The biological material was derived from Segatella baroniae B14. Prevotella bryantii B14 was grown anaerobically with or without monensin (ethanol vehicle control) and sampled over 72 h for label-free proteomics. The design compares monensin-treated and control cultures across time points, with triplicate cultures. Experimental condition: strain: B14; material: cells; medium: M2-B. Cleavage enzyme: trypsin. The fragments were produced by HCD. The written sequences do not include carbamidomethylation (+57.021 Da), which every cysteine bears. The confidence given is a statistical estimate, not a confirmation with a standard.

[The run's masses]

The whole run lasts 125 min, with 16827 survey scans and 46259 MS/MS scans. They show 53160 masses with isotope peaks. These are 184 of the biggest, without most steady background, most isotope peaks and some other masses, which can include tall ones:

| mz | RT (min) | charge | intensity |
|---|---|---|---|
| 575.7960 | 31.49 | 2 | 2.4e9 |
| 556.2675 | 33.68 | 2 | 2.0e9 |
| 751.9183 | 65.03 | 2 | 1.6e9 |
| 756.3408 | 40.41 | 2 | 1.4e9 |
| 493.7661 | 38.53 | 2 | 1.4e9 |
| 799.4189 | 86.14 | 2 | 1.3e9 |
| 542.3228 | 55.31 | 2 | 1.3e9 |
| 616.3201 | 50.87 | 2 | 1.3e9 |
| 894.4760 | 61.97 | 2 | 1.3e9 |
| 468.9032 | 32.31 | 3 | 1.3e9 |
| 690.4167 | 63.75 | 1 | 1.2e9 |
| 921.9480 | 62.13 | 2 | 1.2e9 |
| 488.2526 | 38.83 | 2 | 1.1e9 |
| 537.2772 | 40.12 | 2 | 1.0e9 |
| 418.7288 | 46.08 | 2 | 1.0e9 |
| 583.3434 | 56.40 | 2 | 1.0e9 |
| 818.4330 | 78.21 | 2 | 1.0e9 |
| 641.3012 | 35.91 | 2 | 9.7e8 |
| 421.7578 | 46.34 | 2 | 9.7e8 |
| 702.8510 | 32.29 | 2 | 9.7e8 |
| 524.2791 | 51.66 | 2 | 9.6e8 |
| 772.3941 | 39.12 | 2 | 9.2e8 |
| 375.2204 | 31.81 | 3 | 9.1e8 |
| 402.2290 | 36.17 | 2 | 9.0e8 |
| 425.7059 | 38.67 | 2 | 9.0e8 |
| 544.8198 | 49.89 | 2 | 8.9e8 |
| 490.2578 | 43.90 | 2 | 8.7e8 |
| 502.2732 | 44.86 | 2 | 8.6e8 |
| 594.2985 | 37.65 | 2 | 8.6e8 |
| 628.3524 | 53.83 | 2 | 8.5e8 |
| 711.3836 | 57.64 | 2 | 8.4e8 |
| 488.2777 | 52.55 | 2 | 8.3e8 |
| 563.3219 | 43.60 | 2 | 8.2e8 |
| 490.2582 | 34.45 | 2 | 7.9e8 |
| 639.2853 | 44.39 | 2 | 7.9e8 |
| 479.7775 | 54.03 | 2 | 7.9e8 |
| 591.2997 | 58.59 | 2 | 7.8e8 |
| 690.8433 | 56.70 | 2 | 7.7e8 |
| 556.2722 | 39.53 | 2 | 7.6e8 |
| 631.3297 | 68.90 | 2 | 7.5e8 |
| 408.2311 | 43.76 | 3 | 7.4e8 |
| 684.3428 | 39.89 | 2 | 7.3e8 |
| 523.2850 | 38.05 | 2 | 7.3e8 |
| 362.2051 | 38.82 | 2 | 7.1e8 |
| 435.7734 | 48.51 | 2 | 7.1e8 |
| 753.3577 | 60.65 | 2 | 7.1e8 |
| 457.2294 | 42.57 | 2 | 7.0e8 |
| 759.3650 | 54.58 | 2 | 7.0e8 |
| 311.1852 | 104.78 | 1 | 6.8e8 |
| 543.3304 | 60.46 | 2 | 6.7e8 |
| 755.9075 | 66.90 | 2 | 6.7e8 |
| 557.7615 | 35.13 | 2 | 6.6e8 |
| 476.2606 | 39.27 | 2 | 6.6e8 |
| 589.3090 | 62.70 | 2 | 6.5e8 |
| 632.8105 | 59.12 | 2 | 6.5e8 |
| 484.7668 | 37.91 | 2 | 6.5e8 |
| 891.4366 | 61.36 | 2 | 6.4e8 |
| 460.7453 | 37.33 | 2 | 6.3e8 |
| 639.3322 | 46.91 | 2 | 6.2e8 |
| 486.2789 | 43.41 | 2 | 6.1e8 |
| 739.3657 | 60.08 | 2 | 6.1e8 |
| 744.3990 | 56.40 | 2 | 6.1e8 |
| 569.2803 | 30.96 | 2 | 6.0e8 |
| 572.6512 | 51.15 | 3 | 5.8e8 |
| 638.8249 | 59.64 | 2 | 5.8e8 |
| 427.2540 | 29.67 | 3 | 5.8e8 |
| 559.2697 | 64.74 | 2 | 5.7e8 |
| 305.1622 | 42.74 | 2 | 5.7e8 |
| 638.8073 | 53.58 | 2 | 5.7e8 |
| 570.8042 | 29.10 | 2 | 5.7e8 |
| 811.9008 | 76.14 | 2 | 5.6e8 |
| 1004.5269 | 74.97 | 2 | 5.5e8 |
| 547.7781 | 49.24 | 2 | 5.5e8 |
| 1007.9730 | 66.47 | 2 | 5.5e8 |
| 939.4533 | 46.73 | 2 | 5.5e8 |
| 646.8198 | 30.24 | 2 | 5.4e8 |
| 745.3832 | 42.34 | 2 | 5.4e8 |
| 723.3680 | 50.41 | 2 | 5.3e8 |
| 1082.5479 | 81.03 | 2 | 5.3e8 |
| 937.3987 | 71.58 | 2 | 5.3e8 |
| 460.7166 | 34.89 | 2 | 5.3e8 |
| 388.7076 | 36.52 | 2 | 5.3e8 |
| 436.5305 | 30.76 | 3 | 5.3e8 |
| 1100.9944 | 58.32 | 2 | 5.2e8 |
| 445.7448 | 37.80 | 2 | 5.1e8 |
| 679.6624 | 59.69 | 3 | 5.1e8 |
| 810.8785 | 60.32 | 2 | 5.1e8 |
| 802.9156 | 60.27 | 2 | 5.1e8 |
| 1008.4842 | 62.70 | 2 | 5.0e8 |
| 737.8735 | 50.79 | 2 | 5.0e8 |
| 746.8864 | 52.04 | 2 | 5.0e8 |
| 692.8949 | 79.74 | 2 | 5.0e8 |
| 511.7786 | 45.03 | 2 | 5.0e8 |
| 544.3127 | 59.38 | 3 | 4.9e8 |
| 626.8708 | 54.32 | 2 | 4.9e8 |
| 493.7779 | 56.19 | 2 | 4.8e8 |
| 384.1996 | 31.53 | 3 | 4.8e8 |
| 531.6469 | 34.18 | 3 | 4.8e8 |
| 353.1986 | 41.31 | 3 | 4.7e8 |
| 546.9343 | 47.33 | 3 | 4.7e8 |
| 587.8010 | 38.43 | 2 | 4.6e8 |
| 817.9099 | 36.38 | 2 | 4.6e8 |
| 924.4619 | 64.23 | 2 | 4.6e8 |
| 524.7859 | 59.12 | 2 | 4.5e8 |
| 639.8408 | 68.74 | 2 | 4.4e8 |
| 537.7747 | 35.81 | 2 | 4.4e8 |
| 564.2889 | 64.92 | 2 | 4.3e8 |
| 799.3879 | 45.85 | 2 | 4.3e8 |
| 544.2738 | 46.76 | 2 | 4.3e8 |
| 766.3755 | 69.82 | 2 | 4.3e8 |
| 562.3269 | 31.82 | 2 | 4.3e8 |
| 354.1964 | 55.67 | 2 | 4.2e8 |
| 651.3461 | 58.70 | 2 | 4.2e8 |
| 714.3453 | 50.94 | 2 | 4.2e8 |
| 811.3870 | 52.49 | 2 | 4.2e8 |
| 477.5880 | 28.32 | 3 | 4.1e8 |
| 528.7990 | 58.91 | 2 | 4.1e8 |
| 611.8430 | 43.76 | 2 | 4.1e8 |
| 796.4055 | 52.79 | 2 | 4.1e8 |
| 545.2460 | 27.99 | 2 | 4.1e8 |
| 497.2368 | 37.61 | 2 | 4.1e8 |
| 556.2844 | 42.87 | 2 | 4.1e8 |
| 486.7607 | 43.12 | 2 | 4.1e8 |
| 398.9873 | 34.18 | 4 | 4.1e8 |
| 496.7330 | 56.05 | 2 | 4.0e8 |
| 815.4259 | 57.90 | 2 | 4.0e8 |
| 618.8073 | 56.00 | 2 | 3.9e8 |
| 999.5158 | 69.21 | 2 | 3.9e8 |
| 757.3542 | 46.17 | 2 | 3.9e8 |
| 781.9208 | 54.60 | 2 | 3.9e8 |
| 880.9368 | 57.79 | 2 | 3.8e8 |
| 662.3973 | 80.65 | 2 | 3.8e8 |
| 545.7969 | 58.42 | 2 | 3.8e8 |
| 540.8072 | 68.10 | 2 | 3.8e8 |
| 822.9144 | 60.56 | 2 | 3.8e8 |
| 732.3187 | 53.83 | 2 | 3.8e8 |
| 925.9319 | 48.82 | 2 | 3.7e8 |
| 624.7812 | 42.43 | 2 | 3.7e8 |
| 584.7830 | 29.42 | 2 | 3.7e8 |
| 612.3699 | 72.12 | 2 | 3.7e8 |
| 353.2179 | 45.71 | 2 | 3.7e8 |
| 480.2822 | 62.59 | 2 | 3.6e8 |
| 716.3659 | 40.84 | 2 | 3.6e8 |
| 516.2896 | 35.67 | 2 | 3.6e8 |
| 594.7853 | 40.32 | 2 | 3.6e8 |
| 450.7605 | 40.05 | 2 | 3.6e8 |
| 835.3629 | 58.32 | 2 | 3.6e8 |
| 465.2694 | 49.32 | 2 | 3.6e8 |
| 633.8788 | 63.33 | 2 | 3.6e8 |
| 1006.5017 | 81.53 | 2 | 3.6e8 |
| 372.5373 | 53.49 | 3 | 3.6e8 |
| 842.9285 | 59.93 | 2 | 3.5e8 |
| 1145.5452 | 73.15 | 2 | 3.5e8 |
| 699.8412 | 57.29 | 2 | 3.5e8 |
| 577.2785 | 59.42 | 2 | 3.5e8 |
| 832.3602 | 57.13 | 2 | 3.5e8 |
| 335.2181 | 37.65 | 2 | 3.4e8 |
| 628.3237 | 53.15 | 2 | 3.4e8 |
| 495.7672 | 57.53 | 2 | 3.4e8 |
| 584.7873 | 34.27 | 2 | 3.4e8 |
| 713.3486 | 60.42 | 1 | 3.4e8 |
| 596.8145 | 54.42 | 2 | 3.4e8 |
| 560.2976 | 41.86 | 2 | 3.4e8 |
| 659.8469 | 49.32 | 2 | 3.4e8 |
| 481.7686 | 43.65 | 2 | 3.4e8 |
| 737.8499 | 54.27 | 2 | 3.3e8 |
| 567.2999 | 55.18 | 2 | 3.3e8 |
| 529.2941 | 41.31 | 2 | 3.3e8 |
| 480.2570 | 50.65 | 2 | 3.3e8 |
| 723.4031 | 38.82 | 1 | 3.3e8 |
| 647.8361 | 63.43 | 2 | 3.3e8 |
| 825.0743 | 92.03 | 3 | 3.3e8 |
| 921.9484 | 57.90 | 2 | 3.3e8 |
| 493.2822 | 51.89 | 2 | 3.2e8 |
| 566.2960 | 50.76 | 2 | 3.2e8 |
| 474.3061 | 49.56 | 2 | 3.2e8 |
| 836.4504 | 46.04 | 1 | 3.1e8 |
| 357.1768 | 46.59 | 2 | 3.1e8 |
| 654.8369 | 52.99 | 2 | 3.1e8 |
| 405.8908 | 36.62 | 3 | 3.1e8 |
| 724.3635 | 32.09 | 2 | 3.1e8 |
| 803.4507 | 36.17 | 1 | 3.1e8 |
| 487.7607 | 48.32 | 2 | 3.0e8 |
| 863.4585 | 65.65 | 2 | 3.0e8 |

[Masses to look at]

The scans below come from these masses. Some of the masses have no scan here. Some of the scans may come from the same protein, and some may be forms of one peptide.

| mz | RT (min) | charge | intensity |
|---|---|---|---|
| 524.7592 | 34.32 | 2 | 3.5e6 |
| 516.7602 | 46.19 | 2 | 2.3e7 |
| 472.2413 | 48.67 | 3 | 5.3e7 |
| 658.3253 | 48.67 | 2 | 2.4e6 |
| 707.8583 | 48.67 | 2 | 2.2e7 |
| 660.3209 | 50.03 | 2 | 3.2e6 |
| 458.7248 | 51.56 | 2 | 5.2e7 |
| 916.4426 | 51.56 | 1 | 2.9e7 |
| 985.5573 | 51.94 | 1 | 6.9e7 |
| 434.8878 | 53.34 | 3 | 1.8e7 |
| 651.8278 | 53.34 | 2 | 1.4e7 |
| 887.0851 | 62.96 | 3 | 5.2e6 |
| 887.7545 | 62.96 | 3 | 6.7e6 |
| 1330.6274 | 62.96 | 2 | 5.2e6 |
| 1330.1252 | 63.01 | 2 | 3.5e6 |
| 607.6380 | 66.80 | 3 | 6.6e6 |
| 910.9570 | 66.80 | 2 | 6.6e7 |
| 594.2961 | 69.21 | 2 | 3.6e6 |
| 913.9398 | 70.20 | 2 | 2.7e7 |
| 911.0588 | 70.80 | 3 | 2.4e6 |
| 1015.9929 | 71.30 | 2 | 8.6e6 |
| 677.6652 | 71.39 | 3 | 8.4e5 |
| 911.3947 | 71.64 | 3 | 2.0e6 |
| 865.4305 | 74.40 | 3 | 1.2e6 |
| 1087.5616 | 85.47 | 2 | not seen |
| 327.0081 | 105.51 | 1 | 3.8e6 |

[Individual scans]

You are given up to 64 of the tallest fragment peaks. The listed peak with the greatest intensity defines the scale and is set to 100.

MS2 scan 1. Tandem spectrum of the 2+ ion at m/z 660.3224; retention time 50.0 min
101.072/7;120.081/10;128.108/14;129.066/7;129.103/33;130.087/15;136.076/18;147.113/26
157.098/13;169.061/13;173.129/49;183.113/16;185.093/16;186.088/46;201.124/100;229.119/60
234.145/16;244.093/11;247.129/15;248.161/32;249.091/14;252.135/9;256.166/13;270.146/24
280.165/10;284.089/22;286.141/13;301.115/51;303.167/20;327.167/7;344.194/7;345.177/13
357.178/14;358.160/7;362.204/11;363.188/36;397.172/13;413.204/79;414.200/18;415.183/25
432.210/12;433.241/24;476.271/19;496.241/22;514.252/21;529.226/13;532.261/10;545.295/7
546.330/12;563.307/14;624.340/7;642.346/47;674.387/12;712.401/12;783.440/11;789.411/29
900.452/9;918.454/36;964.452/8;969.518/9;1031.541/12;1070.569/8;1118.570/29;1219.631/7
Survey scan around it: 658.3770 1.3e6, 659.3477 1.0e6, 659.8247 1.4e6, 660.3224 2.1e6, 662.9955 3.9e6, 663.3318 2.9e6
Possible sequences:
1. M[Oxidation]TTWAHELSVK selected as M+1: 65%
2. anything else: 35%
Protein: Putative membrane protein (PBR_2390, D8DUB4, Segatella baroniae), if the peptide is right
Marked peaks: 147.11: y1, 712.40: y6, 783.44: y7, 969.52: y8, 1070.57: y9, 249.09: b2, 129.10: y1-18, 130.09: y1-17, 185.09: b2-64, 286.14: b3-64

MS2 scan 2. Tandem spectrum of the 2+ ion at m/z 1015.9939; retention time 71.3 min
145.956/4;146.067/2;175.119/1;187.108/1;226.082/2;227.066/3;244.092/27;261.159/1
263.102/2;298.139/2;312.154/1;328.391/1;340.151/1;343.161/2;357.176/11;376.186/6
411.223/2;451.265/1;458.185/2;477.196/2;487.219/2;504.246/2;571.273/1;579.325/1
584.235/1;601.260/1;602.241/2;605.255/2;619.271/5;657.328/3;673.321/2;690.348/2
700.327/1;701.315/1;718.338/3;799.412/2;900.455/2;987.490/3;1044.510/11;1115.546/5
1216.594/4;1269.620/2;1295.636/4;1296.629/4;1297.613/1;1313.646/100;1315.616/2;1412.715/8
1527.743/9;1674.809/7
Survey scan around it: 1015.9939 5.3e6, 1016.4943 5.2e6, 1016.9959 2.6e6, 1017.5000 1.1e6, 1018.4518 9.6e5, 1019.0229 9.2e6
Possible sequences:
1. DQIFDVPTAGSTGYQYLR: 99%
Protein: Putative membrane protein (PBR_2390, D8DUB4, Segatella baroniae)
Marked peaks: 175.12: y1, 451.27: y3, 579.33: y4, 799.41: y6, 900.46: y7, 1115.55: y10, 1216.59: y11, 1313.65: y12, 657.33: y12^2+, 1412.72: y13, 1527.74: y14, 1674.81: y15, 244.09: b2, 357.18: b3, 504.25: b4, 619.27: b5, 718.34: b6, 1295.64: y12-18, 1296.63: y12-17, 226.08: b2-18, 227.07: b2-17, 340.15: b3-17, 487.22: b4-17, 601.26: b5-18, 602.24: b5-17, 700.33: b6-18, 701.32: b6-17, 690.35: a6, 261.16: internal IF, 263.10: internal FD, 312.15: internal DVP, 376.19: internal IFD

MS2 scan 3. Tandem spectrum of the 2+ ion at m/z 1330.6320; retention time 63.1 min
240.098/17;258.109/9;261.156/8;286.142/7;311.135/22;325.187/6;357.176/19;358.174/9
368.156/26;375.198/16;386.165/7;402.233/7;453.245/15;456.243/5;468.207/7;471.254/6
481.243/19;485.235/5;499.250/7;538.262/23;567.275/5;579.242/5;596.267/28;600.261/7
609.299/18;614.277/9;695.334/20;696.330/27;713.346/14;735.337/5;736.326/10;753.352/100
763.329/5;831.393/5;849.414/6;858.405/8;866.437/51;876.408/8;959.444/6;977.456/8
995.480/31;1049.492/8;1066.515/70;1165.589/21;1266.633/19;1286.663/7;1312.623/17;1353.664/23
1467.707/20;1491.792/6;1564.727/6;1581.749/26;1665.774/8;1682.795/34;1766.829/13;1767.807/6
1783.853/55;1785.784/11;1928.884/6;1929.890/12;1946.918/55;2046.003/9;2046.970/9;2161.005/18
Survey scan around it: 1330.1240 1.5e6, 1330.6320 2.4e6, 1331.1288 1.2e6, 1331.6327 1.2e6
Possible sequences:
1. EQAGIDVYTTNNSTVAEIGSAYNNK selected as M+1: 99%
Protein: Putative membrane protein (PBR_2390, D8DUB4, Segatella baroniae)
Marked peaks: 261.16: y2, 375.20: y3, 538.26: y4, 609.30: y5, 696.33: y6, 753.35: y7, 866.44: y8, 995.48: y9, 1066.52: y10, 1165.59: y11, 1266.63: y12, 1353.66: y13, 1467.71: y14, 1581.75: y15, 1682.80: y16, 1783.85: y17, 1946.92: y18, 2161.01: y20, 258.11: b2, 386.17: b4, 499.25: b5, 614.28: b6, 713.35: b7, 876.41: b8, 977.46: b9, 358.17: y3-17, 735.34: y7-18, 736.33: y7-17, 849.41: y8-17, 1049.49: y10-17, 1564.73: y15-17, 1665.77: y16-17, 1766.83: y17-17, 1928.88: y18-18, 1929.89: y18-17, 240.10: b2-18, 311.14: b3-18, 368.16: b4-18, 481.24: b5-18, 596.27: b6-18, 695.33: b7-18, 858.41: b8-18, 959.44: b9-18, 471.25: a5, 286.14: internal GID, 357.18: internal AGID

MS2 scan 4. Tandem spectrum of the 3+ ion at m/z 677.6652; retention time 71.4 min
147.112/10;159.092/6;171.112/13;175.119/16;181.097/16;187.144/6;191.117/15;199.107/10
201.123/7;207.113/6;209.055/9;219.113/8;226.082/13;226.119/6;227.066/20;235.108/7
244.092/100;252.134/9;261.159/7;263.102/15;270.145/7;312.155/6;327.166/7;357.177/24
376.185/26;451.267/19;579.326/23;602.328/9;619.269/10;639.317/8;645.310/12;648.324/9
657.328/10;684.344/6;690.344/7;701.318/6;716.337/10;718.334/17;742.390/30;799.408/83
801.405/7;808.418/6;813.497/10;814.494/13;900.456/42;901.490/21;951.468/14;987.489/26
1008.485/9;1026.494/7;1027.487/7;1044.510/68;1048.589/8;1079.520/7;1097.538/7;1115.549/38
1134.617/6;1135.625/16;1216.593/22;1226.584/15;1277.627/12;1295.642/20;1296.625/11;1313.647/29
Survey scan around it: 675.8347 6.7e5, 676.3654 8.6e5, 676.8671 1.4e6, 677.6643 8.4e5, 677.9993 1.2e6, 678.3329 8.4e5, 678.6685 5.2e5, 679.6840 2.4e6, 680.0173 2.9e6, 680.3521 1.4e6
The same neutral mass as scan 2, at another charge and at about the same time. The peaks in common include that scan's y3, y4, y6, y7, y10, y11, y12 and y12^2+.
Possible sequences:
1. DQIFDVPTAGSTGYQYLR: 99%
Protein: Putative membrane protein (PBR_2390, D8DUB4, Segatella baroniae)
Marked peaks: 175.12: y1, 451.27: y3, 579.33: y4, 742.39: y5, 799.41: y6, 900.46: y7, 1115.55: y10, 1216.59: y11, 1313.65: y12, 657.33: y12^2+, 244.09: b2, 357.18: b3, 619.27: b5, 718.33: b6, 987.49: b9, 1044.51: b10, 1097.54: y10-18, 1295.64: y12-18, 1296.63: y12-17, 648.32: y12-18^2+, 226.08: b2-18, 227.07: b2-17, 701.32: b6-17, 1026.49: b10-18, 690.34: a6, 171.11: internal PT-28, 181.10: internal PT-18, 199.11: internal PT, 235.11: internal FD-28, 252.13: internal PTA-18, 261.16: internal IF, 263.10: internal FD, 270.15: internal PTA, 312.16: internal DVP, 327.17: internal PTAG, 376.19: internal IFD

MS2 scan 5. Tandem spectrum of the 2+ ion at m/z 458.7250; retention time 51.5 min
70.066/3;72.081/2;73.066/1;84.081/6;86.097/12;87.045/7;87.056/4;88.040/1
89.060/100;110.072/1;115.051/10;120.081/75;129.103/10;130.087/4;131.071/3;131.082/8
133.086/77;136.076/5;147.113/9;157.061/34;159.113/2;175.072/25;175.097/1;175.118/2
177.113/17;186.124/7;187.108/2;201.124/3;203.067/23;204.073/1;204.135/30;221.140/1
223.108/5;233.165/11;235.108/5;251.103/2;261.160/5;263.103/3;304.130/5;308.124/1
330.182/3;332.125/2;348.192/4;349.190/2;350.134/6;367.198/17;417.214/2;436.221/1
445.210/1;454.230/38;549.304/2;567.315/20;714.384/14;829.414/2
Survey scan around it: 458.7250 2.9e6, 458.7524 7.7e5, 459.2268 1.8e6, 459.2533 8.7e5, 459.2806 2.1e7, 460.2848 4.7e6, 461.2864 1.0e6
Possible sequences:
1. SDFLSYGK: 99%
Protein: Putative membrane protein (PBR_2390, D8DUB4, Segatella baroniae)
Marked peaks: 147.11: y1, 204.14: y2, 367.20: y3, 454.23: y4, 567.32: y5, 714.38: y6, 829.41: y7, 203.07: b2, 350.13: b3, 129.10: y1-18, 130.09: y1-17, 186.12: y2-18, 187.11: y2-17, 349.19: y3-18, 436.22: y4-18, 549.30: y5-18, 332.13: b3-18, 445.21: b4-18, 175.07: a2, 201.12: internal LS, 223.11: internal SY-28, 233.17: internal FL-28, 235.11: internal DF-28, 251.10: internal SY, 261.16: internal FL, 263.10: internal DF, 308.12: internal SYG, 330.18: internal FLS-18, 348.19: internal FLS, 84.08: K-17 immonium, 86.10: L/I immonium, 88.04: D immonium, 120.08: F immonium, 136.08: Y immonium, 204.07: b2 M+1

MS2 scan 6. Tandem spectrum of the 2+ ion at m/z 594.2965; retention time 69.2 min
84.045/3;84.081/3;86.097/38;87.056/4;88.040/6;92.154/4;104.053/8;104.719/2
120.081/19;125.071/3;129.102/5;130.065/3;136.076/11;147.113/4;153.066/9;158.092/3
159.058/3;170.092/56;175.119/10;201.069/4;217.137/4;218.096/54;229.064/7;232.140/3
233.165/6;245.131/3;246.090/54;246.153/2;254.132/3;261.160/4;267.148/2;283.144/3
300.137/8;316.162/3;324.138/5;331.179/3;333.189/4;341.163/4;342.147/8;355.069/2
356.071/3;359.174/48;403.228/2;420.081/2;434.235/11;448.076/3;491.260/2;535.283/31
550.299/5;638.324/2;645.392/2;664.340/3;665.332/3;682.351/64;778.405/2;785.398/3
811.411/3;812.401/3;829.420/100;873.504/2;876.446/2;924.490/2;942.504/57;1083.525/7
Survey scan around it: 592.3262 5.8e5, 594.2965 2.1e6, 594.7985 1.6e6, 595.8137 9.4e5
Possible sequences:
1. NMLFFTTTGR: 99%
Protein: Putative membrane protein (PBR_2390, D8DUB4, Segatella baroniae)
Marked peaks: 175.12: y1, 232.14: y2, 333.19: y3, 434.24: y4, 535.28: y5, 682.35: y6, 829.42: y7, 942.50: y8, 246.09: b2, 359.17: b3, 158.09: y1-17, 316.16: y3-17, 664.34: y6-18, 811.41: y7-18, 812.40: y7-17, 924.49: y8-18, 229.06: b2-17, 341.16: b3-18, 342.15: b3-17, 87.06: a1, 218.10: a2, 331.18: a3, 217.14: internal ML-28, 233.17: internal LF-28, 245.13: internal ML, 261.16: internal LF, 86.10: L/I immonium, 104.05: M immonium, 120.08: F immonium

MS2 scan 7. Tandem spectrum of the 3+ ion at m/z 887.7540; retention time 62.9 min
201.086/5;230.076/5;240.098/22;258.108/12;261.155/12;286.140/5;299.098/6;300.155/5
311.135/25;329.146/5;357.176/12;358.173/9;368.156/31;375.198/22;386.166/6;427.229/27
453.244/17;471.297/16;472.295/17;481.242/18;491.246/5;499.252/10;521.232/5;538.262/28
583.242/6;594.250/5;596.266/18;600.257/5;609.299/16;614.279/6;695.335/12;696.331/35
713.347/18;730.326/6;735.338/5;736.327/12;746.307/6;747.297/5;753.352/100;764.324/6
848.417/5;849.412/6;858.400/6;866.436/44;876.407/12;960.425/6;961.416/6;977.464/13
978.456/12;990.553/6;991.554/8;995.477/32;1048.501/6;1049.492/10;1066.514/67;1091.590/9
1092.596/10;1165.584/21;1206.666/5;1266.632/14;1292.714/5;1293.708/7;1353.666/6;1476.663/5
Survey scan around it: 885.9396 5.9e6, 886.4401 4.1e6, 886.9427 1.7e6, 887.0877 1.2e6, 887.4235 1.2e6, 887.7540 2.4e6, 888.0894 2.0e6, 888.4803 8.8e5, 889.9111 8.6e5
Possible sequences:
1. EQAGIDVYTTNNSTVAEIGSAYNNK selected as M+2: 95%
Protein: Putative membrane protein (PBR_2390, D8DUB4, Segatella baroniae)
Marked peaks: 261.16: y2, 375.20: y3, 538.26: y4, 609.30: y5, 696.33: y6, 753.35: y7, 866.44: y8, 995.48: y9, 1066.51: y10, 1165.58: y11, 1266.63: y12, 1353.67: y13, 258.11: b2, 329.15: b3, 386.17: b4, 499.25: b5, 614.28: b6, 713.35: b7, 876.41: b8, 977.46: b9, 358.17: y3-17, 521.23: y4-17, 735.34: y7-18, 736.33: y7-17, 848.42: y8-18, 849.41: y8-17, 978.46: y9-17, 1048.50: y10-18, 1049.49: y10-17, 240.10: b2-18, 311.14: b3-18, 368.16: b4-18, 481.24: b5-18, 596.27: b6-18, 695.34: b7-18, 858.40: b8-18, 960.43: b9-17, 1476.66: b14-18, 201.09: internal AE, 286.14: internal GID, 300.16: internal VAE, 357.18: internal AGID

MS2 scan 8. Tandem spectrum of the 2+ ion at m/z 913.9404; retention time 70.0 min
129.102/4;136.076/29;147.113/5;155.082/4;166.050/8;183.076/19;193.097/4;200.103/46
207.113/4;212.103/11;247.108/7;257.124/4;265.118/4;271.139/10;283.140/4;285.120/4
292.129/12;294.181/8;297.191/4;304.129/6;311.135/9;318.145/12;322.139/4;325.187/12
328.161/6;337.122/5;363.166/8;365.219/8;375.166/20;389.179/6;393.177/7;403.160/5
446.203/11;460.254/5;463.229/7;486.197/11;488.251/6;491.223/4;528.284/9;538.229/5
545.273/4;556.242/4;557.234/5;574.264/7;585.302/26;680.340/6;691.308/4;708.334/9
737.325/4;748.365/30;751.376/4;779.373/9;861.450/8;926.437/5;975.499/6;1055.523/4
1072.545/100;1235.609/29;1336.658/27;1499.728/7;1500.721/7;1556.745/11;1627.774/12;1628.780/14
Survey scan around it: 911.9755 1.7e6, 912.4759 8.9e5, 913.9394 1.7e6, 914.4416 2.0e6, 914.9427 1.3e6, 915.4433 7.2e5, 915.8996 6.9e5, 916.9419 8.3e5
Possible sequences:
1. AQAGYTYPNIYGYAFK: 99%
Protein: Putative membrane protein (PBR_2390, D8DUB4, Segatella baroniae)
Marked peaks: 147.11: y1, 294.18: y2, 365.22: y3, 528.28: y4, 585.30: y5, 748.37: y6, 861.45: y7, 975.50: y8, 488.25: y8^2+, 1072.55: y9, 1235.61: y10, 1336.66: y11, 1499.73: y12, 1556.75: y13, 1627.77: y14, 200.10: b2, 271.14: b3, 328.16: b4, 491.22: b5, 129.10: y1-18, 1055.52: y9-17, 183.08: b2-17, 311.14: b4-17, 574.26: b6-18, 737.33: b7-18, 463.23: a5, 212.10: internal PN, 247.11: internal YT-18, 257.12: internal QAG, 265.12: internal YT, 292.13: internal AGY, 304.13: internal GYT-18, 322.14: internal GYT, 325.19: internal PNI, 375.17: internal YPN, 393.18: internal AGYT, 545.27: internal PNIYG, 708.33: internal PNIYGY, 136.08: Y immonium, 1500.72: y12 M+1, 1628.78: y14 M+1

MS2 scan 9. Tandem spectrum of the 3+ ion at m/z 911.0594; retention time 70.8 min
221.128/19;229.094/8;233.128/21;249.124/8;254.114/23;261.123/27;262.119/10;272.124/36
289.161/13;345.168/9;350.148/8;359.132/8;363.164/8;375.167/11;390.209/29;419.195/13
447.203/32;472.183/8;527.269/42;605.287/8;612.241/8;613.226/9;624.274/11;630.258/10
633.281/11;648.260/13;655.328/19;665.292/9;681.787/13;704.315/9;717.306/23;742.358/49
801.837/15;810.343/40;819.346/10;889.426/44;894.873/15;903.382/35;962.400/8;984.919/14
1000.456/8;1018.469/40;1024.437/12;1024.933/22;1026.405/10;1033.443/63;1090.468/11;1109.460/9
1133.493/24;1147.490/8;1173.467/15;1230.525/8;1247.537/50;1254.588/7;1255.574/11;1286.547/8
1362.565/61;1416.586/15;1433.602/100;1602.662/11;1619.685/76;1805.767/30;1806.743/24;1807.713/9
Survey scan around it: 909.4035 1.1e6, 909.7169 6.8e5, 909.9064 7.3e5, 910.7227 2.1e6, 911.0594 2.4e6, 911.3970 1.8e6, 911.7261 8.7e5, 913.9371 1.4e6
Possible sequences:
1. STTFNNPYWWADNDEFSQHTNR selected as M+1: 99%
Protein: Putative membrane protein (PBR_2390, D8DUB4, Segatella baroniae)
Marked peaks: 289.16: y2, 390.21: y3, 527.27: y4, 655.33: y5, 742.36: y6, 889.43: y7, 1018.47: y8, 1133.49: y9, 1247.54: y10, 624.27: y10^2+, 1362.57: y11, 681.79: y11^2+, 1433.60: y12, 717.31: y12^2+, 1619.69: y13, 810.34: y13^2+, 1805.77: y14, 903.38: y14^2+, 984.92: y15^2+, 1033.44: y16^2+, 1090.47: y17^2+, 1147.49: y18^2+, 665.29: b6, 1000.46: y8-18, 1416.59: y12-17, 1602.66: y13-17, 801.84: y13-17^2+, 894.87: y14-17^2+, 1024.44: y16-18^2+, 1024.93: y16-17^2+, 272.12: b3-18, 419.20: b4-18, 648.26: b6-17, 221.13: internal TF-28, 229.09: internal NN, 233.13: internal PY-28, 249.12: internal TF, 261.12: internal PY, 262.12: internal FN, 350.15: internal YW, 363.16: internal TFN, 375.17: internal NPY, 447.20: internal PYW, 633.28: internal PYWW, 704.32: internal PYWWA, 819.35: internal PYWWAD

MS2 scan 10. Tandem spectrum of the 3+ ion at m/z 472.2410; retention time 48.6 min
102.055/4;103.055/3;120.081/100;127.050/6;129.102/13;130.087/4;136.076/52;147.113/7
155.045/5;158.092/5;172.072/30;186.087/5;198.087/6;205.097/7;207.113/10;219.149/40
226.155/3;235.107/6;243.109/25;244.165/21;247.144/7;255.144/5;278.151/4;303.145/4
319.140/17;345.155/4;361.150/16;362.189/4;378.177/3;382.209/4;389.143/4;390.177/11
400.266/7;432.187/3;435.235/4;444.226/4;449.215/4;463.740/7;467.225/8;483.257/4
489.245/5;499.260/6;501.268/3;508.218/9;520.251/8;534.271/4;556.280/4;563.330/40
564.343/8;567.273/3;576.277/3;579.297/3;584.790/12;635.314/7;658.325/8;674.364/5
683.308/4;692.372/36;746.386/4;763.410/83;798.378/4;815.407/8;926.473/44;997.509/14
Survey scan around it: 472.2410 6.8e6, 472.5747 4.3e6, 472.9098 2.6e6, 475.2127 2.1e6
Possible sequences:
1. VFGNAYAEYRPK: 99%
Protein: Putative membrane protein (PBR_2390, D8DUB4, Segatella baroniae)
Marked peaks: 147.11: y1, 244.17: y2, 400.27: y3, 563.33: y4, 692.37: y5, 763.41: y6, 382.21: y6^2+, 926.47: y7, 463.74: y7^2+, 997.51: y8, 499.26: y8^2+, 556.28: y9^2+, 584.79: y10^2+, 658.33: y11^2+, 247.14: b2, 489.25: b5, 129.10: y1-18, 130.09: y1-17, 226.16: y2-18, 674.36: y5-18, 746.39: y6-17, 576.28: y10-17^2+, 219.15: a2, 158.09: internal NA-28, 172.07: internal GN, 186.09: internal NA, 205.10: internal FG, 207.11: internal AY-28, 235.11: internal AY, 243.11: internal GNA, 319.14: internal FGN, 390.18: internal FGNA, 449.22: internal EYR, 520.25: internal AEYR, 102.06: E immonium, 120.08: F immonium, 136.08: Y immonium

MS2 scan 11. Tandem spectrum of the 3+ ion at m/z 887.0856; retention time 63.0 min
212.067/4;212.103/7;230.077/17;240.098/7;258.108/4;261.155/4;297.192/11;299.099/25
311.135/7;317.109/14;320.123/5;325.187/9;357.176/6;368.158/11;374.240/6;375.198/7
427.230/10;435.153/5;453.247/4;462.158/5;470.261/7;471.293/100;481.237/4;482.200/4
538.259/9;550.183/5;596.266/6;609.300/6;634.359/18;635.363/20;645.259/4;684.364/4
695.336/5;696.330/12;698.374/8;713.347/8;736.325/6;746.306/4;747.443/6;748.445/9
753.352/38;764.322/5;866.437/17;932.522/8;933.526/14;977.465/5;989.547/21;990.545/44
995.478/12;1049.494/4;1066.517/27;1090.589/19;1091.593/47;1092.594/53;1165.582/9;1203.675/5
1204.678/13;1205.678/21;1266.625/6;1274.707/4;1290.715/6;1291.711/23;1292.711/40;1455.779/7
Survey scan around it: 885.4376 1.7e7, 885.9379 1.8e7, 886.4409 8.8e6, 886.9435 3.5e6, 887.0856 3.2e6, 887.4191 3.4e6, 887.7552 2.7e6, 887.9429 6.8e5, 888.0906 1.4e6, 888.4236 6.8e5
Possible sequences:
1. EQAGIDVYTTNNSTVAEIGSAYNNK: 99%
Protein: Putative membrane protein (PBR_2390, D8DUB4, Segatella baroniae)
Marked peaks: 261.16: y2, 375.20: y3, 538.26: y4, 609.30: y5, 696.33: y6, 753.35: y7, 866.44: y8, 995.48: y9, 1066.52: y10, 1165.58: y11, 1266.63: y12, 258.11: b2, 713.35: b7, 977.47: b9, 736.33: y7-17, 1049.49: y10-17, 240.10: b2-18, 311.14: b3-18, 368.16: b4-18, 481.24: b5-18, 596.27: b6-18, 695.34: b7-18, 357.18: internal AGID

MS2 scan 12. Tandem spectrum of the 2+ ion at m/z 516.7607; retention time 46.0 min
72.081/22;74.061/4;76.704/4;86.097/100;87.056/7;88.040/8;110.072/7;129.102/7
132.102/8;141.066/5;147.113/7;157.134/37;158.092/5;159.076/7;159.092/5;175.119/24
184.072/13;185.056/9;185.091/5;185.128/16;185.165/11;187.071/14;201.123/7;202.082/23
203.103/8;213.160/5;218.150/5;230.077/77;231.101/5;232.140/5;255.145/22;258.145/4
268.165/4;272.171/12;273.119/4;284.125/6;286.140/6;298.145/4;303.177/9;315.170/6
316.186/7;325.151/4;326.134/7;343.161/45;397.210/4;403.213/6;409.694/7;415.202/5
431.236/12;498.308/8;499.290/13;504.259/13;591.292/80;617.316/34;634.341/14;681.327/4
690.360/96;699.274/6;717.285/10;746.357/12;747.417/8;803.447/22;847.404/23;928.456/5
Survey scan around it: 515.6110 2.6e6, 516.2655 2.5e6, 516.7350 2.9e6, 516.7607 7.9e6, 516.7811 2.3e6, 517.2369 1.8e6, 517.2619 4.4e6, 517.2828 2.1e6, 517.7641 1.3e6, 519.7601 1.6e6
Possible sequences:
1. NDIVSTMPR: 99%
Protein: Putative membrane protein (PBR_2390, D8DUB4, Segatella baroniae)
Marked peaks: 175.12: y1, 272.17: y2, 403.21: y3, 504.26: y4, 591.29: y5, 690.36: y6, 803.45: y7, 230.08: b2, 343.16: b3, 158.09: y1-17, 255.15: y2-17, 325.15: b3-18, 326.13: b3-17, 87.06: a1, 202.08: a2, 315.17: a3, 185.17: internal IV-28, 213.16: internal IV, 72.08: V immonium, 74.06: T immonium, 86.10: L/I immonium, 88.04: D immonium

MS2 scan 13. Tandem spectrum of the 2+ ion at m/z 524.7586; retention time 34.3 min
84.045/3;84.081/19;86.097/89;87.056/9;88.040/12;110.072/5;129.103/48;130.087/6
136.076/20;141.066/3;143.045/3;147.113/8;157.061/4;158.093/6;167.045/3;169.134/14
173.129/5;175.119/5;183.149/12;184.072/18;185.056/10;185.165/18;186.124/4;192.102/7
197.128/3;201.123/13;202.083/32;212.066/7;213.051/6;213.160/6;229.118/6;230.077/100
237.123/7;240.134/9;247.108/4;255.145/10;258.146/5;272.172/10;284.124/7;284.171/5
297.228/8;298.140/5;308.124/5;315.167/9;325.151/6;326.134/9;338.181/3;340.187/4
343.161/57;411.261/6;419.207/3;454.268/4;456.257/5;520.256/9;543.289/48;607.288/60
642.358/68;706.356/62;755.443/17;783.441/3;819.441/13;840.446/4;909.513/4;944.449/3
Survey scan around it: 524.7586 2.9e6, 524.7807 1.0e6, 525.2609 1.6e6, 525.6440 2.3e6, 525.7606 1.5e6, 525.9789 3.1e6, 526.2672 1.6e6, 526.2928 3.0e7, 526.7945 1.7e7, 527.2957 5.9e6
Against scan 12, the neutral mass is about 16.00 Da heavier. Shared peaks include scan 12's b2, b3, y1 and y2. Shifted by that mass: that scan's y3 to 419.21, y4 to 520.26, y5 to 607.29, y6 to 706.36, y7 to 819.44.
Possible sequences:
1. NDIVSTM[Oxidation]PR: 99%
Protein: Putative membrane protein (PBR_2390, D8DUB4, Segatella baroniae)
Marked peaks: 175.12: y1, 272.17: y2, 419.21: y3, 520.26: y4, 607.29: y5, 706.36: y6, 819.44: y7, 230.08: b2, 343.16: b3, 158.09: y1-17, 255.15: y2-17, 456.26: y4-64, 543.29: y5-64, 642.36: y6-64, 755.44: y7-64, 212.07: b2-18, 213.05: b2-17, 325.15: b3-18, 326.13: b3-17, 87.06: a1, 202.08: a2, 315.17: a3, 185.17: internal IV-28, 201.12: internal DI-28, 213.16: internal IV, 229.12: internal DI, 86.10: L/I immonium, 88.04: D immonium

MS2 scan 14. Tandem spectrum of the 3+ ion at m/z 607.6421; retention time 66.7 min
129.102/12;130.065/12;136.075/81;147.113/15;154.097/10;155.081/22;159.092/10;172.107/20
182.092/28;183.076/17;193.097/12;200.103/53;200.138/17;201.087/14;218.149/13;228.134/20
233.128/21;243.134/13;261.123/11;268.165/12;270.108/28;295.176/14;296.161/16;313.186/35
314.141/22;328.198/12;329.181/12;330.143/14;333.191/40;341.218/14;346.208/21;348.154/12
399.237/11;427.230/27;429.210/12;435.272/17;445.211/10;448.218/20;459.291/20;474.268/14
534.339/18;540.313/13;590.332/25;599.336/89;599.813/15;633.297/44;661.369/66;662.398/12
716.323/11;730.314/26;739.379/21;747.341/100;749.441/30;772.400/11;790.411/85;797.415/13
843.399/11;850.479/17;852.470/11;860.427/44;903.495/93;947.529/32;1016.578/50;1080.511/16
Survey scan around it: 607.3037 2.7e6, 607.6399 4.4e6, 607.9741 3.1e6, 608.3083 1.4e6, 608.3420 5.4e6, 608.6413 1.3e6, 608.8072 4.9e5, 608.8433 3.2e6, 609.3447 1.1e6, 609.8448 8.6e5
Possible sequences:
1. GTPYSVPGDPTSQVLFR: 90%
2. AQNLIAEGYINGQDWK selected as M+1: 5%
The fragments do not clearly separate these candidates.
Protein: Putative membrane protein (PBR_2390, D8DUB4, Segatella baroniae)
Marked peaks under the best match: 435.27: y3, 534.34: y4, 662.40: y5, 850.48: y7, 947.53: y8, 474.27: y8^2+, 599.81: y11-18^2+, 228.13: a3, 136.08: Y immonium
Probable co-eluting peptide: QAILEAMIQAK, charge 2, m/z 608.34; its peaks: 147.11: y1, 200.10: b2, 218.15: y2, 313.19: b3, 346.21: y3, 459.29: y4, 590.33: y5, 661.37: y6, 790.41: y7, 903.50: y8, 1016.58: y9

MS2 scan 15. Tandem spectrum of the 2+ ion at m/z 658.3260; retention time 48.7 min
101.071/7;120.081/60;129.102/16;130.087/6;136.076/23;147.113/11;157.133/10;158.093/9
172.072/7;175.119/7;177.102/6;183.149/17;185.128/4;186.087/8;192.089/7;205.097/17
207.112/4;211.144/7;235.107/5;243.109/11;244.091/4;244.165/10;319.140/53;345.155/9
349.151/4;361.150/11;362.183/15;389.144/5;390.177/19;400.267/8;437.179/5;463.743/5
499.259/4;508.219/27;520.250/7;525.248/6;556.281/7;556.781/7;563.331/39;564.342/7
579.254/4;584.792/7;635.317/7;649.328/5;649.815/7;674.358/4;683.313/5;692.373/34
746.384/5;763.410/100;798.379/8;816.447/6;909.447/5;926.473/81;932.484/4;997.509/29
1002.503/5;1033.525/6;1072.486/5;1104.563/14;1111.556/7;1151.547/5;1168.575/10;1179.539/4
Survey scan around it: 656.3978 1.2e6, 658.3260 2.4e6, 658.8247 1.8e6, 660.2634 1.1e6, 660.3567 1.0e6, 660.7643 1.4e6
Relative to scan 10, the neutral mass is about 99.06 Da lighter. The two peak together, so the shorter may have broken off the longer in the ion source. Recurring here: that scan's y5, y6, y7, y7^2+, y8, y8^2+, y9^2+ and y10^2+. Moved by the same mass: scan 10's b5 to 390.18 (b4 here).
Possible sequences:
1. FGNAYAEYRPK: 99%
Protein: Putative membrane protein (PBR_2390, D8DUB4, Segatella baroniae)
Marked peaks: 147.11: y1, 244.17: y2, 400.27: y3, 563.33: y4, 692.37: y5, 763.41: y6, 926.47: y7, 463.74: y7^2+, 997.51: y8, 499.26: y8^2+, 1111.56: y9, 556.28: y9^2+, 1168.58: y10, 584.79: y10^2+, 205.10: b2, 319.14: b3, 390.18: b4, 1072.49: b9, 129.10: y1-18, 130.09: y1-17, 674.36: y5-18, 746.38: y6-17, 909.45: y7-17, 177.10: a2, 362.18: a4, 649.82: parent-17^2+, 158.09: internal NA-28, 172.07: internal GN, 186.09: internal NA, 207.11: internal AY-28, 235.11: internal AY, 243.11: internal GNA, 349.15: internal NAY, 520.25: internal AEYR, 120.08: F immonium, 136.08: Y immonium, 556.78: y9^2+ M+1

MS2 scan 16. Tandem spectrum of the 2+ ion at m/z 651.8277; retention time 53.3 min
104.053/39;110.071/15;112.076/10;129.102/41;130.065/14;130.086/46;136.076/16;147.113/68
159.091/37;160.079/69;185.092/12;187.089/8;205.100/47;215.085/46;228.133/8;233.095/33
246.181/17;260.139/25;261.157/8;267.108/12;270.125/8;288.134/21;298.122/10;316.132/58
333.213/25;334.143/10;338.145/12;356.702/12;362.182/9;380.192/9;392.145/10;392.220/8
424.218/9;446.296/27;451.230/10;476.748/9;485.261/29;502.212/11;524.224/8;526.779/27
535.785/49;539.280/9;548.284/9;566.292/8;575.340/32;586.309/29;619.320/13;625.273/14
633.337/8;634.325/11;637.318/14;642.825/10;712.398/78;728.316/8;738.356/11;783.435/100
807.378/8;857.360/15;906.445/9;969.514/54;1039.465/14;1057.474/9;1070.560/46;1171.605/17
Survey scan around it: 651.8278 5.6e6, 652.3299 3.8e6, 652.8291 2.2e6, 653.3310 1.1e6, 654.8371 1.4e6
Possible sequences:
1. MTTWAHELSVK: 99%
Protein: Putative membrane protein (PBR_2390, D8DUB4, Segatella baroniae)
Marked peaks: 147.11: y1, 246.18: y2, 333.21: y3, 446.30: y4, 575.34: y5, 712.40: y6, 356.70: y6^2+, 783.44: y7, 392.22: y7^2+, 969.51: y8, 485.26: y8^2+, 1070.56: y9, 535.79: y9^2+, 1171.61: y10, 586.31: y10^2+, 233.10: b2, 334.14: b3, 728.32: b6, 857.36: b7, 1057.47: b9, 129.10: y1-18, 130.09: y1-17, 476.75: y8-17^2+, 526.78: y9-18^2+, 215.09: b2-18, 316.13: b3-18, 502.21: b4-18, 1039.47: b9-18, 205.10: a2, 642.83: parent-18^2+, 260.14: internal TW-28, 267.11: internal HE, 270.13: internal TW-18, 288.13: internal TW, 338.15: internal AHE, 362.18: internal HEL-18, 380.19: internal HEL, 451.23: internal AHEL, 524.22: internal WAHE, 104.05: M immonium, 110.07: H immonium, 159.09: W immonium

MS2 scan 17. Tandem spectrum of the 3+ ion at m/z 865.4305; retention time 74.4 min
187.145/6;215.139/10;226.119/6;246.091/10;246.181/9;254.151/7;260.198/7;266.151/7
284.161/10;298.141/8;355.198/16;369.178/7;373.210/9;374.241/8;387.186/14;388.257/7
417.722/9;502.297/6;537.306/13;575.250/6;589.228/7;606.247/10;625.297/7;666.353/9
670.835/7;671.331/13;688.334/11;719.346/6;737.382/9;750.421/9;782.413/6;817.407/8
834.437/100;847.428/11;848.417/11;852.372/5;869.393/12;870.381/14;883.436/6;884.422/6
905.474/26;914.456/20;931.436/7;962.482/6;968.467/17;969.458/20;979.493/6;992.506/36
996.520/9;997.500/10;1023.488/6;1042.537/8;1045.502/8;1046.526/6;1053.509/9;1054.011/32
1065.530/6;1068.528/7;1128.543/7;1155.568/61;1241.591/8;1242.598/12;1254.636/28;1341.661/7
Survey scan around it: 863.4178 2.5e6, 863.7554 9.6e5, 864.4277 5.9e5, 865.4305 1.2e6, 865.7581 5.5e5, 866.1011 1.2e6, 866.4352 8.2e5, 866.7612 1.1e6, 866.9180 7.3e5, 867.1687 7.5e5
Possible sequences:
1. ITSAPGANNGIMNVVYSAPAEYNLK: 99%
Protein: Putative membrane protein (PBR_2390, D8DUB4, Segatella baroniae)
Marked peaks: 260.20: y2, 374.24: y3, 537.31: y4, 666.35: y5, 737.38: y6, 834.44: y7, 417.72: y7^2+, 905.47: y8, 992.51: y9, 1155.57: y10, 1254.64: y11, 215.14: b2, 373.21: b4, 883.44: b10, 996.52: b11, 1241.59: b13, 817.41: y7-17, 847.43: y15-18^2+, 1054.01: y20-18^2+, 284.16: b3-18, 355.20: b4-18, 979.49: b11-17, 187.15: a2, 226.12: internal APG, 246.09: internal MN, 298.14: internal PAE, 369.18: internal APAE, 575.25: internal PAEYN, 688.33: internal PAEYNL, 1242.60: b13 M+1

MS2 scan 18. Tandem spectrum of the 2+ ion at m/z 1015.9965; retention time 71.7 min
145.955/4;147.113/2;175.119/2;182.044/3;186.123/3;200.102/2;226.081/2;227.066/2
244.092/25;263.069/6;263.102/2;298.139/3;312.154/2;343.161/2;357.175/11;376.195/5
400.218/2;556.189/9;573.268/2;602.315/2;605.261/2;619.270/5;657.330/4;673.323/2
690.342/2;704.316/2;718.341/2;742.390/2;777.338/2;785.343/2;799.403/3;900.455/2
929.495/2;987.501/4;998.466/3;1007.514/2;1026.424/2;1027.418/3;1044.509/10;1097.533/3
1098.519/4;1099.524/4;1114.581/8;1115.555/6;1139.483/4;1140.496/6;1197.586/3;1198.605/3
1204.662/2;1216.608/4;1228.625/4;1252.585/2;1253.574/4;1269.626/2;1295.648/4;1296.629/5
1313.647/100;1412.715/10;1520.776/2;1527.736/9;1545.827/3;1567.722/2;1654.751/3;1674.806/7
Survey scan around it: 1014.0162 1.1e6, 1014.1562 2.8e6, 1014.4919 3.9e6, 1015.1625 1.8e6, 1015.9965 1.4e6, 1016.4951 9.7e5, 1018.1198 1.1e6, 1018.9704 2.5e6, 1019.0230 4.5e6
Same neutral mass as scan 4, in a different charge state and at about the same time. The peaks in common include scan 4's y1, y5, y6, y7, y10, y11, y12 and y12^2+.
Possible sequences:
1. DQIFDVPTAGSTGYQYLR: 99%
Protein: Putative membrane protein (PBR_2390, D8DUB4, Segatella baroniae)
Marked peaks: 175.12: y1, 742.39: y5, 799.40: y6, 900.46: y7, 987.50: y8, 1115.56: y10, 1216.61: y11, 1313.65: y12, 657.33: y12^2+, 1412.72: y13, 1527.74: y14, 1674.81: y15, 244.09: b2, 357.18: b3, 619.27: b5, 718.34: b6, 1044.51: b10, 1097.53: y10-18, 1098.52: y10-17, 1198.61: y11-18, 1295.65: y12-18, 1296.63: y12-17, 226.08: b2-18, 227.07: b2-17, 690.34: a6, 263.10: internal FD, 312.15: internal DVP, 1099.52: y10-17 M+1

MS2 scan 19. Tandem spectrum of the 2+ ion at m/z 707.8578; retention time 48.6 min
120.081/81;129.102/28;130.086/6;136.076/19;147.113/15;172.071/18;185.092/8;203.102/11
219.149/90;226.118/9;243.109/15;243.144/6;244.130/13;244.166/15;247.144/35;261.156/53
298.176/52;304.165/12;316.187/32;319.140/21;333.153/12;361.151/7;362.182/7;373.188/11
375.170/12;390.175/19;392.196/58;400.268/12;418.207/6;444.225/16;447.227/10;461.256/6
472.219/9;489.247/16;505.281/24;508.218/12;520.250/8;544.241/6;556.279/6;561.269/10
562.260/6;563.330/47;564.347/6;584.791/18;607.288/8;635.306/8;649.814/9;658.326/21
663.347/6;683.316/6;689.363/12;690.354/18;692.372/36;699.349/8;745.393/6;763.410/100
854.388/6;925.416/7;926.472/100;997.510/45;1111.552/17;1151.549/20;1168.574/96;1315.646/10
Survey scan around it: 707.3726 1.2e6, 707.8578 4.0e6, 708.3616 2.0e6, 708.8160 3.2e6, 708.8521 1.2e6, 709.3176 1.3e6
Same neutral mass as scan 10, at another charge and at about the same time. Recurring here: that scan's y4, y5, y6, y7, y8, y9^2+, y10^2+ and y11^2+.
Possible sequences:
1. VFGNAYAEYRPK: 99%
Protein: Putative membrane protein (PBR_2390, D8DUB4, Segatella baroniae)
Marked peaks: 147.11: y1, 244.17: y2, 400.27: y3, 563.33: y4, 692.37: y5, 763.41: y6, 926.47: y7, 997.51: y8, 1111.55: y9, 556.28: y9^2+, 1168.57: y10, 584.79: y10^2+, 1315.65: y11, 658.33: y11^2+, 247.14: b2, 304.17: b3, 418.21: b4, 489.25: b5, 129.10: y1-18, 130.09: y1-17, 745.39: y6-18, 1151.55: y10-17, 649.81: y11-17^2+, 472.22: b5-17, 219.15: a2, 699.35: parent-17^2+, 172.07: internal GN, 243.11: internal GNA, 319.14: internal FGN, 390.18: internal FGNA, 520.25: internal AEYR, 120.08: F immonium, 136.08: Y immonium

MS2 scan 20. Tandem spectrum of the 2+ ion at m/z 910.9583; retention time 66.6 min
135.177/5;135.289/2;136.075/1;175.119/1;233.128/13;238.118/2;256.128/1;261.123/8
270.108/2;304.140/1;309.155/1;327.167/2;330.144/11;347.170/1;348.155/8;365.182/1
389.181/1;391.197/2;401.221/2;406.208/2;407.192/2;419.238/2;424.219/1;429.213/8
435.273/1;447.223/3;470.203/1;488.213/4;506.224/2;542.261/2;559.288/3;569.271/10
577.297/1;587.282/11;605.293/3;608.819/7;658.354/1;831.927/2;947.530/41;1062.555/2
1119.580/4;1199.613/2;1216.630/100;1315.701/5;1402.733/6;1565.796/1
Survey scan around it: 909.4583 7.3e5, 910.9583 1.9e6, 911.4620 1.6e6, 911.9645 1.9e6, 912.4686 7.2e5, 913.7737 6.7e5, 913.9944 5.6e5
Possible sequences:
1. GTPYSVPGDPTSQVLFR: 99%
Protein: Putative membrane protein (PBR_2390, D8DUB4, Segatella baroniae)
Marked peaks: 175.12: y1, 435.27: y3, 947.53: y8, 1062.56: y9, 1119.58: y10, 1216.63: y11, 608.82: y11^2+, 1315.70: y12, 658.35: y12^2+, 1402.73: y13, 1565.80: y14, 831.93: y15^2+, 256.13: b3, 506.22: b5, 605.29: b6, 1199.61: y11-17, 238.12: b3-18, 488.21: b5-18, 587.28: b6-18, 577.30: a6, 233.13: internal PY-28, 261.12: internal PY, 270.11: internal PGD, 330.14: internal PYS-18, 348.16: internal PYS, 447.22: internal PYSV, 136.08: Y immonium

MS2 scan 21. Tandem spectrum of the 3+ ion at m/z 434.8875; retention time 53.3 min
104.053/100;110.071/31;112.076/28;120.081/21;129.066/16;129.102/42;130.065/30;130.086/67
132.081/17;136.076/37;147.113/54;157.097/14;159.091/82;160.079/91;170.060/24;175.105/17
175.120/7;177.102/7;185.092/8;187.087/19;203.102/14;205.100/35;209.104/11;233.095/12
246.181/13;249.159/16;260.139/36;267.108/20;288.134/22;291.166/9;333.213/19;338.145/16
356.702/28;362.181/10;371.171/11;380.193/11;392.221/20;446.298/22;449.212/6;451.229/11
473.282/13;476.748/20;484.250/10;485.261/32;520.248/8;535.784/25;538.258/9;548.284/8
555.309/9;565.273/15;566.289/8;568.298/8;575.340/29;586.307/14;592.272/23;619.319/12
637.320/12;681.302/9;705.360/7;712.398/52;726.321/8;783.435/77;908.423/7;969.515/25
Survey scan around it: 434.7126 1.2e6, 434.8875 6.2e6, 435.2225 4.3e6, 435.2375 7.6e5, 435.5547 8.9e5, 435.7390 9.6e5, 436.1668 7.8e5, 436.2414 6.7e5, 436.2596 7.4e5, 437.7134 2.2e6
Same neutral mass as scan 16, at another charge and at about the same time. The peaks in common include that scan's y6, y6^2+, y7, y7^2+, y8, y8^2+, y9^2+ and y10^2+.
Possible sequences:
1. MTTWAHELSVK: 99%
Protein: Putative membrane protein (PBR_2390, D8DUB4, Segatella baroniae)
Marked peaks: 147.11: y1, 246.18: y2, 333.21: y3, 446.30: y4, 575.34: y5, 712.40: y6, 356.70: y6^2+, 783.44: y7, 392.22: y7^2+, 969.52: y8, 485.26: y8^2+, 535.78: y9^2+, 586.31: y10^2+, 233.10: b2, 129.10: y1-18, 130.09: y1-17, 476.75: y8-17^2+, 205.10: a2, 185.09: internal TT-18, 203.10: internal TT, 209.10: internal AH, 260.14: internal TW-28, 267.11: internal HE, 288.13: internal TW, 338.15: internal AHE, 362.18: internal HEL-18, 380.19: internal HEL, 451.23: internal AHEL, 104.05: M immonium, 110.07: H immonium, 159.09: W immonium

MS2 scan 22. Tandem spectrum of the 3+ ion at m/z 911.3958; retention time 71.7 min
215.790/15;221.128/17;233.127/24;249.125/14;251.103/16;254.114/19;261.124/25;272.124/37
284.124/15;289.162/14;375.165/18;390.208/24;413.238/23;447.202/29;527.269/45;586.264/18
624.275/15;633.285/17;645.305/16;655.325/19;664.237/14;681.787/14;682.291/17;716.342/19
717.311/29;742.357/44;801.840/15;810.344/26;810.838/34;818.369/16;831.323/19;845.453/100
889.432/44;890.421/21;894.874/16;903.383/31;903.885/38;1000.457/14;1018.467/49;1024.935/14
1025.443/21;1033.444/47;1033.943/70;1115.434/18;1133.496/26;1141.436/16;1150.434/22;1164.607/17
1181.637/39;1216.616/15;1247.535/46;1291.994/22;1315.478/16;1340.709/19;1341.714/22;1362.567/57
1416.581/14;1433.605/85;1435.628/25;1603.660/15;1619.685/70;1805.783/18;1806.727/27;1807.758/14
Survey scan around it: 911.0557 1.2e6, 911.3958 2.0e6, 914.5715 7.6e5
Possible sequences:
1. STTFNNPYWWADNDEFSQHTNR selected as M+2: 95%
Protein: Putative membrane protein (PBR_2390, D8DUB4, Segatella baroniae)
Marked peaks: 289.16: y2, 390.21: y3, 527.27: y4, 655.33: y5, 742.36: y6, 889.43: y7, 1018.47: y8, 1133.50: y9, 1247.54: y10, 624.28: y10^2+, 1362.57: y11, 681.79: y11^2+, 1433.61: y12, 717.31: y12^2+, 1619.69: y13, 810.34: y13^2+, 1805.78: y14, 903.38: y14^2+, 1033.44: y16^2+, 1000.46: y8-18, 1416.58: y12-17, 801.84: y13-17^2+, 894.87: y14-17^2+, 1024.94: y16-17^2+, 272.12: b3-18, 221.13: internal TF-28, 233.13: internal PY-28, 249.13: internal TF, 261.12: internal PY, 375.17: internal NPY, 447.20: internal PYW, 633.29: internal PYWW, 682.29: y11^2+ M+1, 810.84: y13^2+ M+1, 903.89: y14^2+ M+1, 1025.44: y16-17^2+ M+1, 1033.94: y16^2+ M+1

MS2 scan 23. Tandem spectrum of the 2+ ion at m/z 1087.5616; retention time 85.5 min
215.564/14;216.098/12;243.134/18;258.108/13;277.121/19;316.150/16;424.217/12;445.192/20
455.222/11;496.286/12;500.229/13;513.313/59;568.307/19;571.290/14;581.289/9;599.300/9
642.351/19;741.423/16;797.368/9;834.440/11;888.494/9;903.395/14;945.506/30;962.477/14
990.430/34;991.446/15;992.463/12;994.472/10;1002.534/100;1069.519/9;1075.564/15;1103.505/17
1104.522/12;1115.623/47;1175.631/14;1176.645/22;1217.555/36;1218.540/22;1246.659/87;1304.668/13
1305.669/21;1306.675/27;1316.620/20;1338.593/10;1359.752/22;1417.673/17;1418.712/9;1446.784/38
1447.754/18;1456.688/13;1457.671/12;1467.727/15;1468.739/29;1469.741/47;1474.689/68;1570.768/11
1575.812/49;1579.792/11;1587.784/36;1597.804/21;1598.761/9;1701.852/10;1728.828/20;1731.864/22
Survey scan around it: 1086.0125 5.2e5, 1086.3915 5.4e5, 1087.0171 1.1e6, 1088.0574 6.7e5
Possible sequences:
1. ELAEGVESIMLGGFVEPQIR: 99%
Protein: Putative membrane protein (PBR_2390, D8DUB4, Segatella baroniae)
Marked peaks: 513.31: y4, 642.35: y5, 741.42: y6, 888.49: y7, 945.51: y8, 1002.53: y9, 1115.62: y10, 1246.66: y11, 1359.75: y12, 1446.78: y13, 1575.81: y14, 243.13: b2, 500.23: b5, 599.30: b6, 496.29: y4-17, 581.29: b6-18, 797.37: b8-18, 258.11: internal AEG, 316.15: internal VES

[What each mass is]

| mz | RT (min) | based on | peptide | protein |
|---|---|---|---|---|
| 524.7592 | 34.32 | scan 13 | NDIVSTM[Oxidation]PR | Putative membrane protein (D8DUB4) |
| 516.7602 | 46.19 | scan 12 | NDIVSTMPR | Putative membrane protein (D8DUB4) |
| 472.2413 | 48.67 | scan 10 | VFGNAYAEYRPK | Putative membrane protein (D8DUB4) |
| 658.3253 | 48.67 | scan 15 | FGNAYAEYRPK | Putative membrane protein (D8DUB4) |
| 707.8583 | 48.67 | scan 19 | VFGNAYAEYRPK | Putative membrane protein (D8DUB4) |
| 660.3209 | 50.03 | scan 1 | M[Oxidation]TTWAHELSVK selected as M+1 (uncertain) | Putative membrane protein (D8DUB4), if the peptide is right |
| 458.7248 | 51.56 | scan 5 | SDFLSYGK | Putative membrane protein (D8DUB4) |
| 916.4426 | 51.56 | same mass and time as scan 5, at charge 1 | SDFLSYGK | Putative membrane protein (D8DUB4) |
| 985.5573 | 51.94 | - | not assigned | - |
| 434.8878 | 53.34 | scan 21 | MTTWAHELSVK | Putative membrane protein (D8DUB4) |
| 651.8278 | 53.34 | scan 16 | MTTWAHELSVK | Putative membrane protein (D8DUB4) |
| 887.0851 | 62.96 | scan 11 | EQAGIDVYTTNNSTVAEIGSAYNNK | Putative membrane protein (D8DUB4) |
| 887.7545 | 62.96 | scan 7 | EQAGIDVYTTNNSTVAEIGSAYNNK selected as M+2 | Putative membrane protein (D8DUB4) |
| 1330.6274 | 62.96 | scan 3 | EQAGIDVYTTNNSTVAEIGSAYNNK selected as M+1 | Putative membrane protein (D8DUB4) |
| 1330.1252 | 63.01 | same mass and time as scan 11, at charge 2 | EQAGIDVYTTNNSTVAEIGSAYNNK | Putative membrane protein (D8DUB4) |
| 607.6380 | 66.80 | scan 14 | GTPYSVPGDPTSQVLFR | Putative membrane protein (D8DUB4) |
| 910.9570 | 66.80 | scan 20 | GTPYSVPGDPTSQVLFR | Putative membrane protein (D8DUB4) |
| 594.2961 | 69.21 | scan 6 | NMLFFTTTGR | Putative membrane protein (D8DUB4) |
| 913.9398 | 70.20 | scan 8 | AQAGYTYPNIYGYAFK | Putative membrane protein (D8DUB4) |
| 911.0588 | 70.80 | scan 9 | STTFNNPYWWADNDEFSQHTNR selected as M+1 | Putative membrane protein (D8DUB4) |
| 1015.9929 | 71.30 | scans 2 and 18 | DQIFDVPTAGSTGYQYLR | Putative membrane protein (D8DUB4) |
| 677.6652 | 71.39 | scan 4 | DQIFDVPTAGSTGYQYLR | Putative membrane protein (D8DUB4) |
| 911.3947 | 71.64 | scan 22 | STTFNNPYWWADNDEFSQHTNR selected as M+2 | Putative membrane protein (D8DUB4) |
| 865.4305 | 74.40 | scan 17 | ITSAPGANNGIMNVVYSAPAEYNLK | Putative membrane protein (D8DUB4) |
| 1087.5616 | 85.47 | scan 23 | ELAEGVESIMLGGFVEPQIR | Putative membrane protein (D8DUB4) |
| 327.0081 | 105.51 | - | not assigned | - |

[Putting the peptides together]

- Scans 2, 3, 4, 5, 6, 7, 8, 9, 10, 11, 12, 13, 14, 15, 16, 17, 18, 19, 20, 21, 22 and 23: 13 peptides of Putative membrane protein (PBR_2390, D8DUB4, Segatella baroniae). These scans cover residues 420-495, 509-533, 628-646, 670-677, 766-783, 789-799 and 825-860 of its 1053 residues. Scan 1 may belong here too.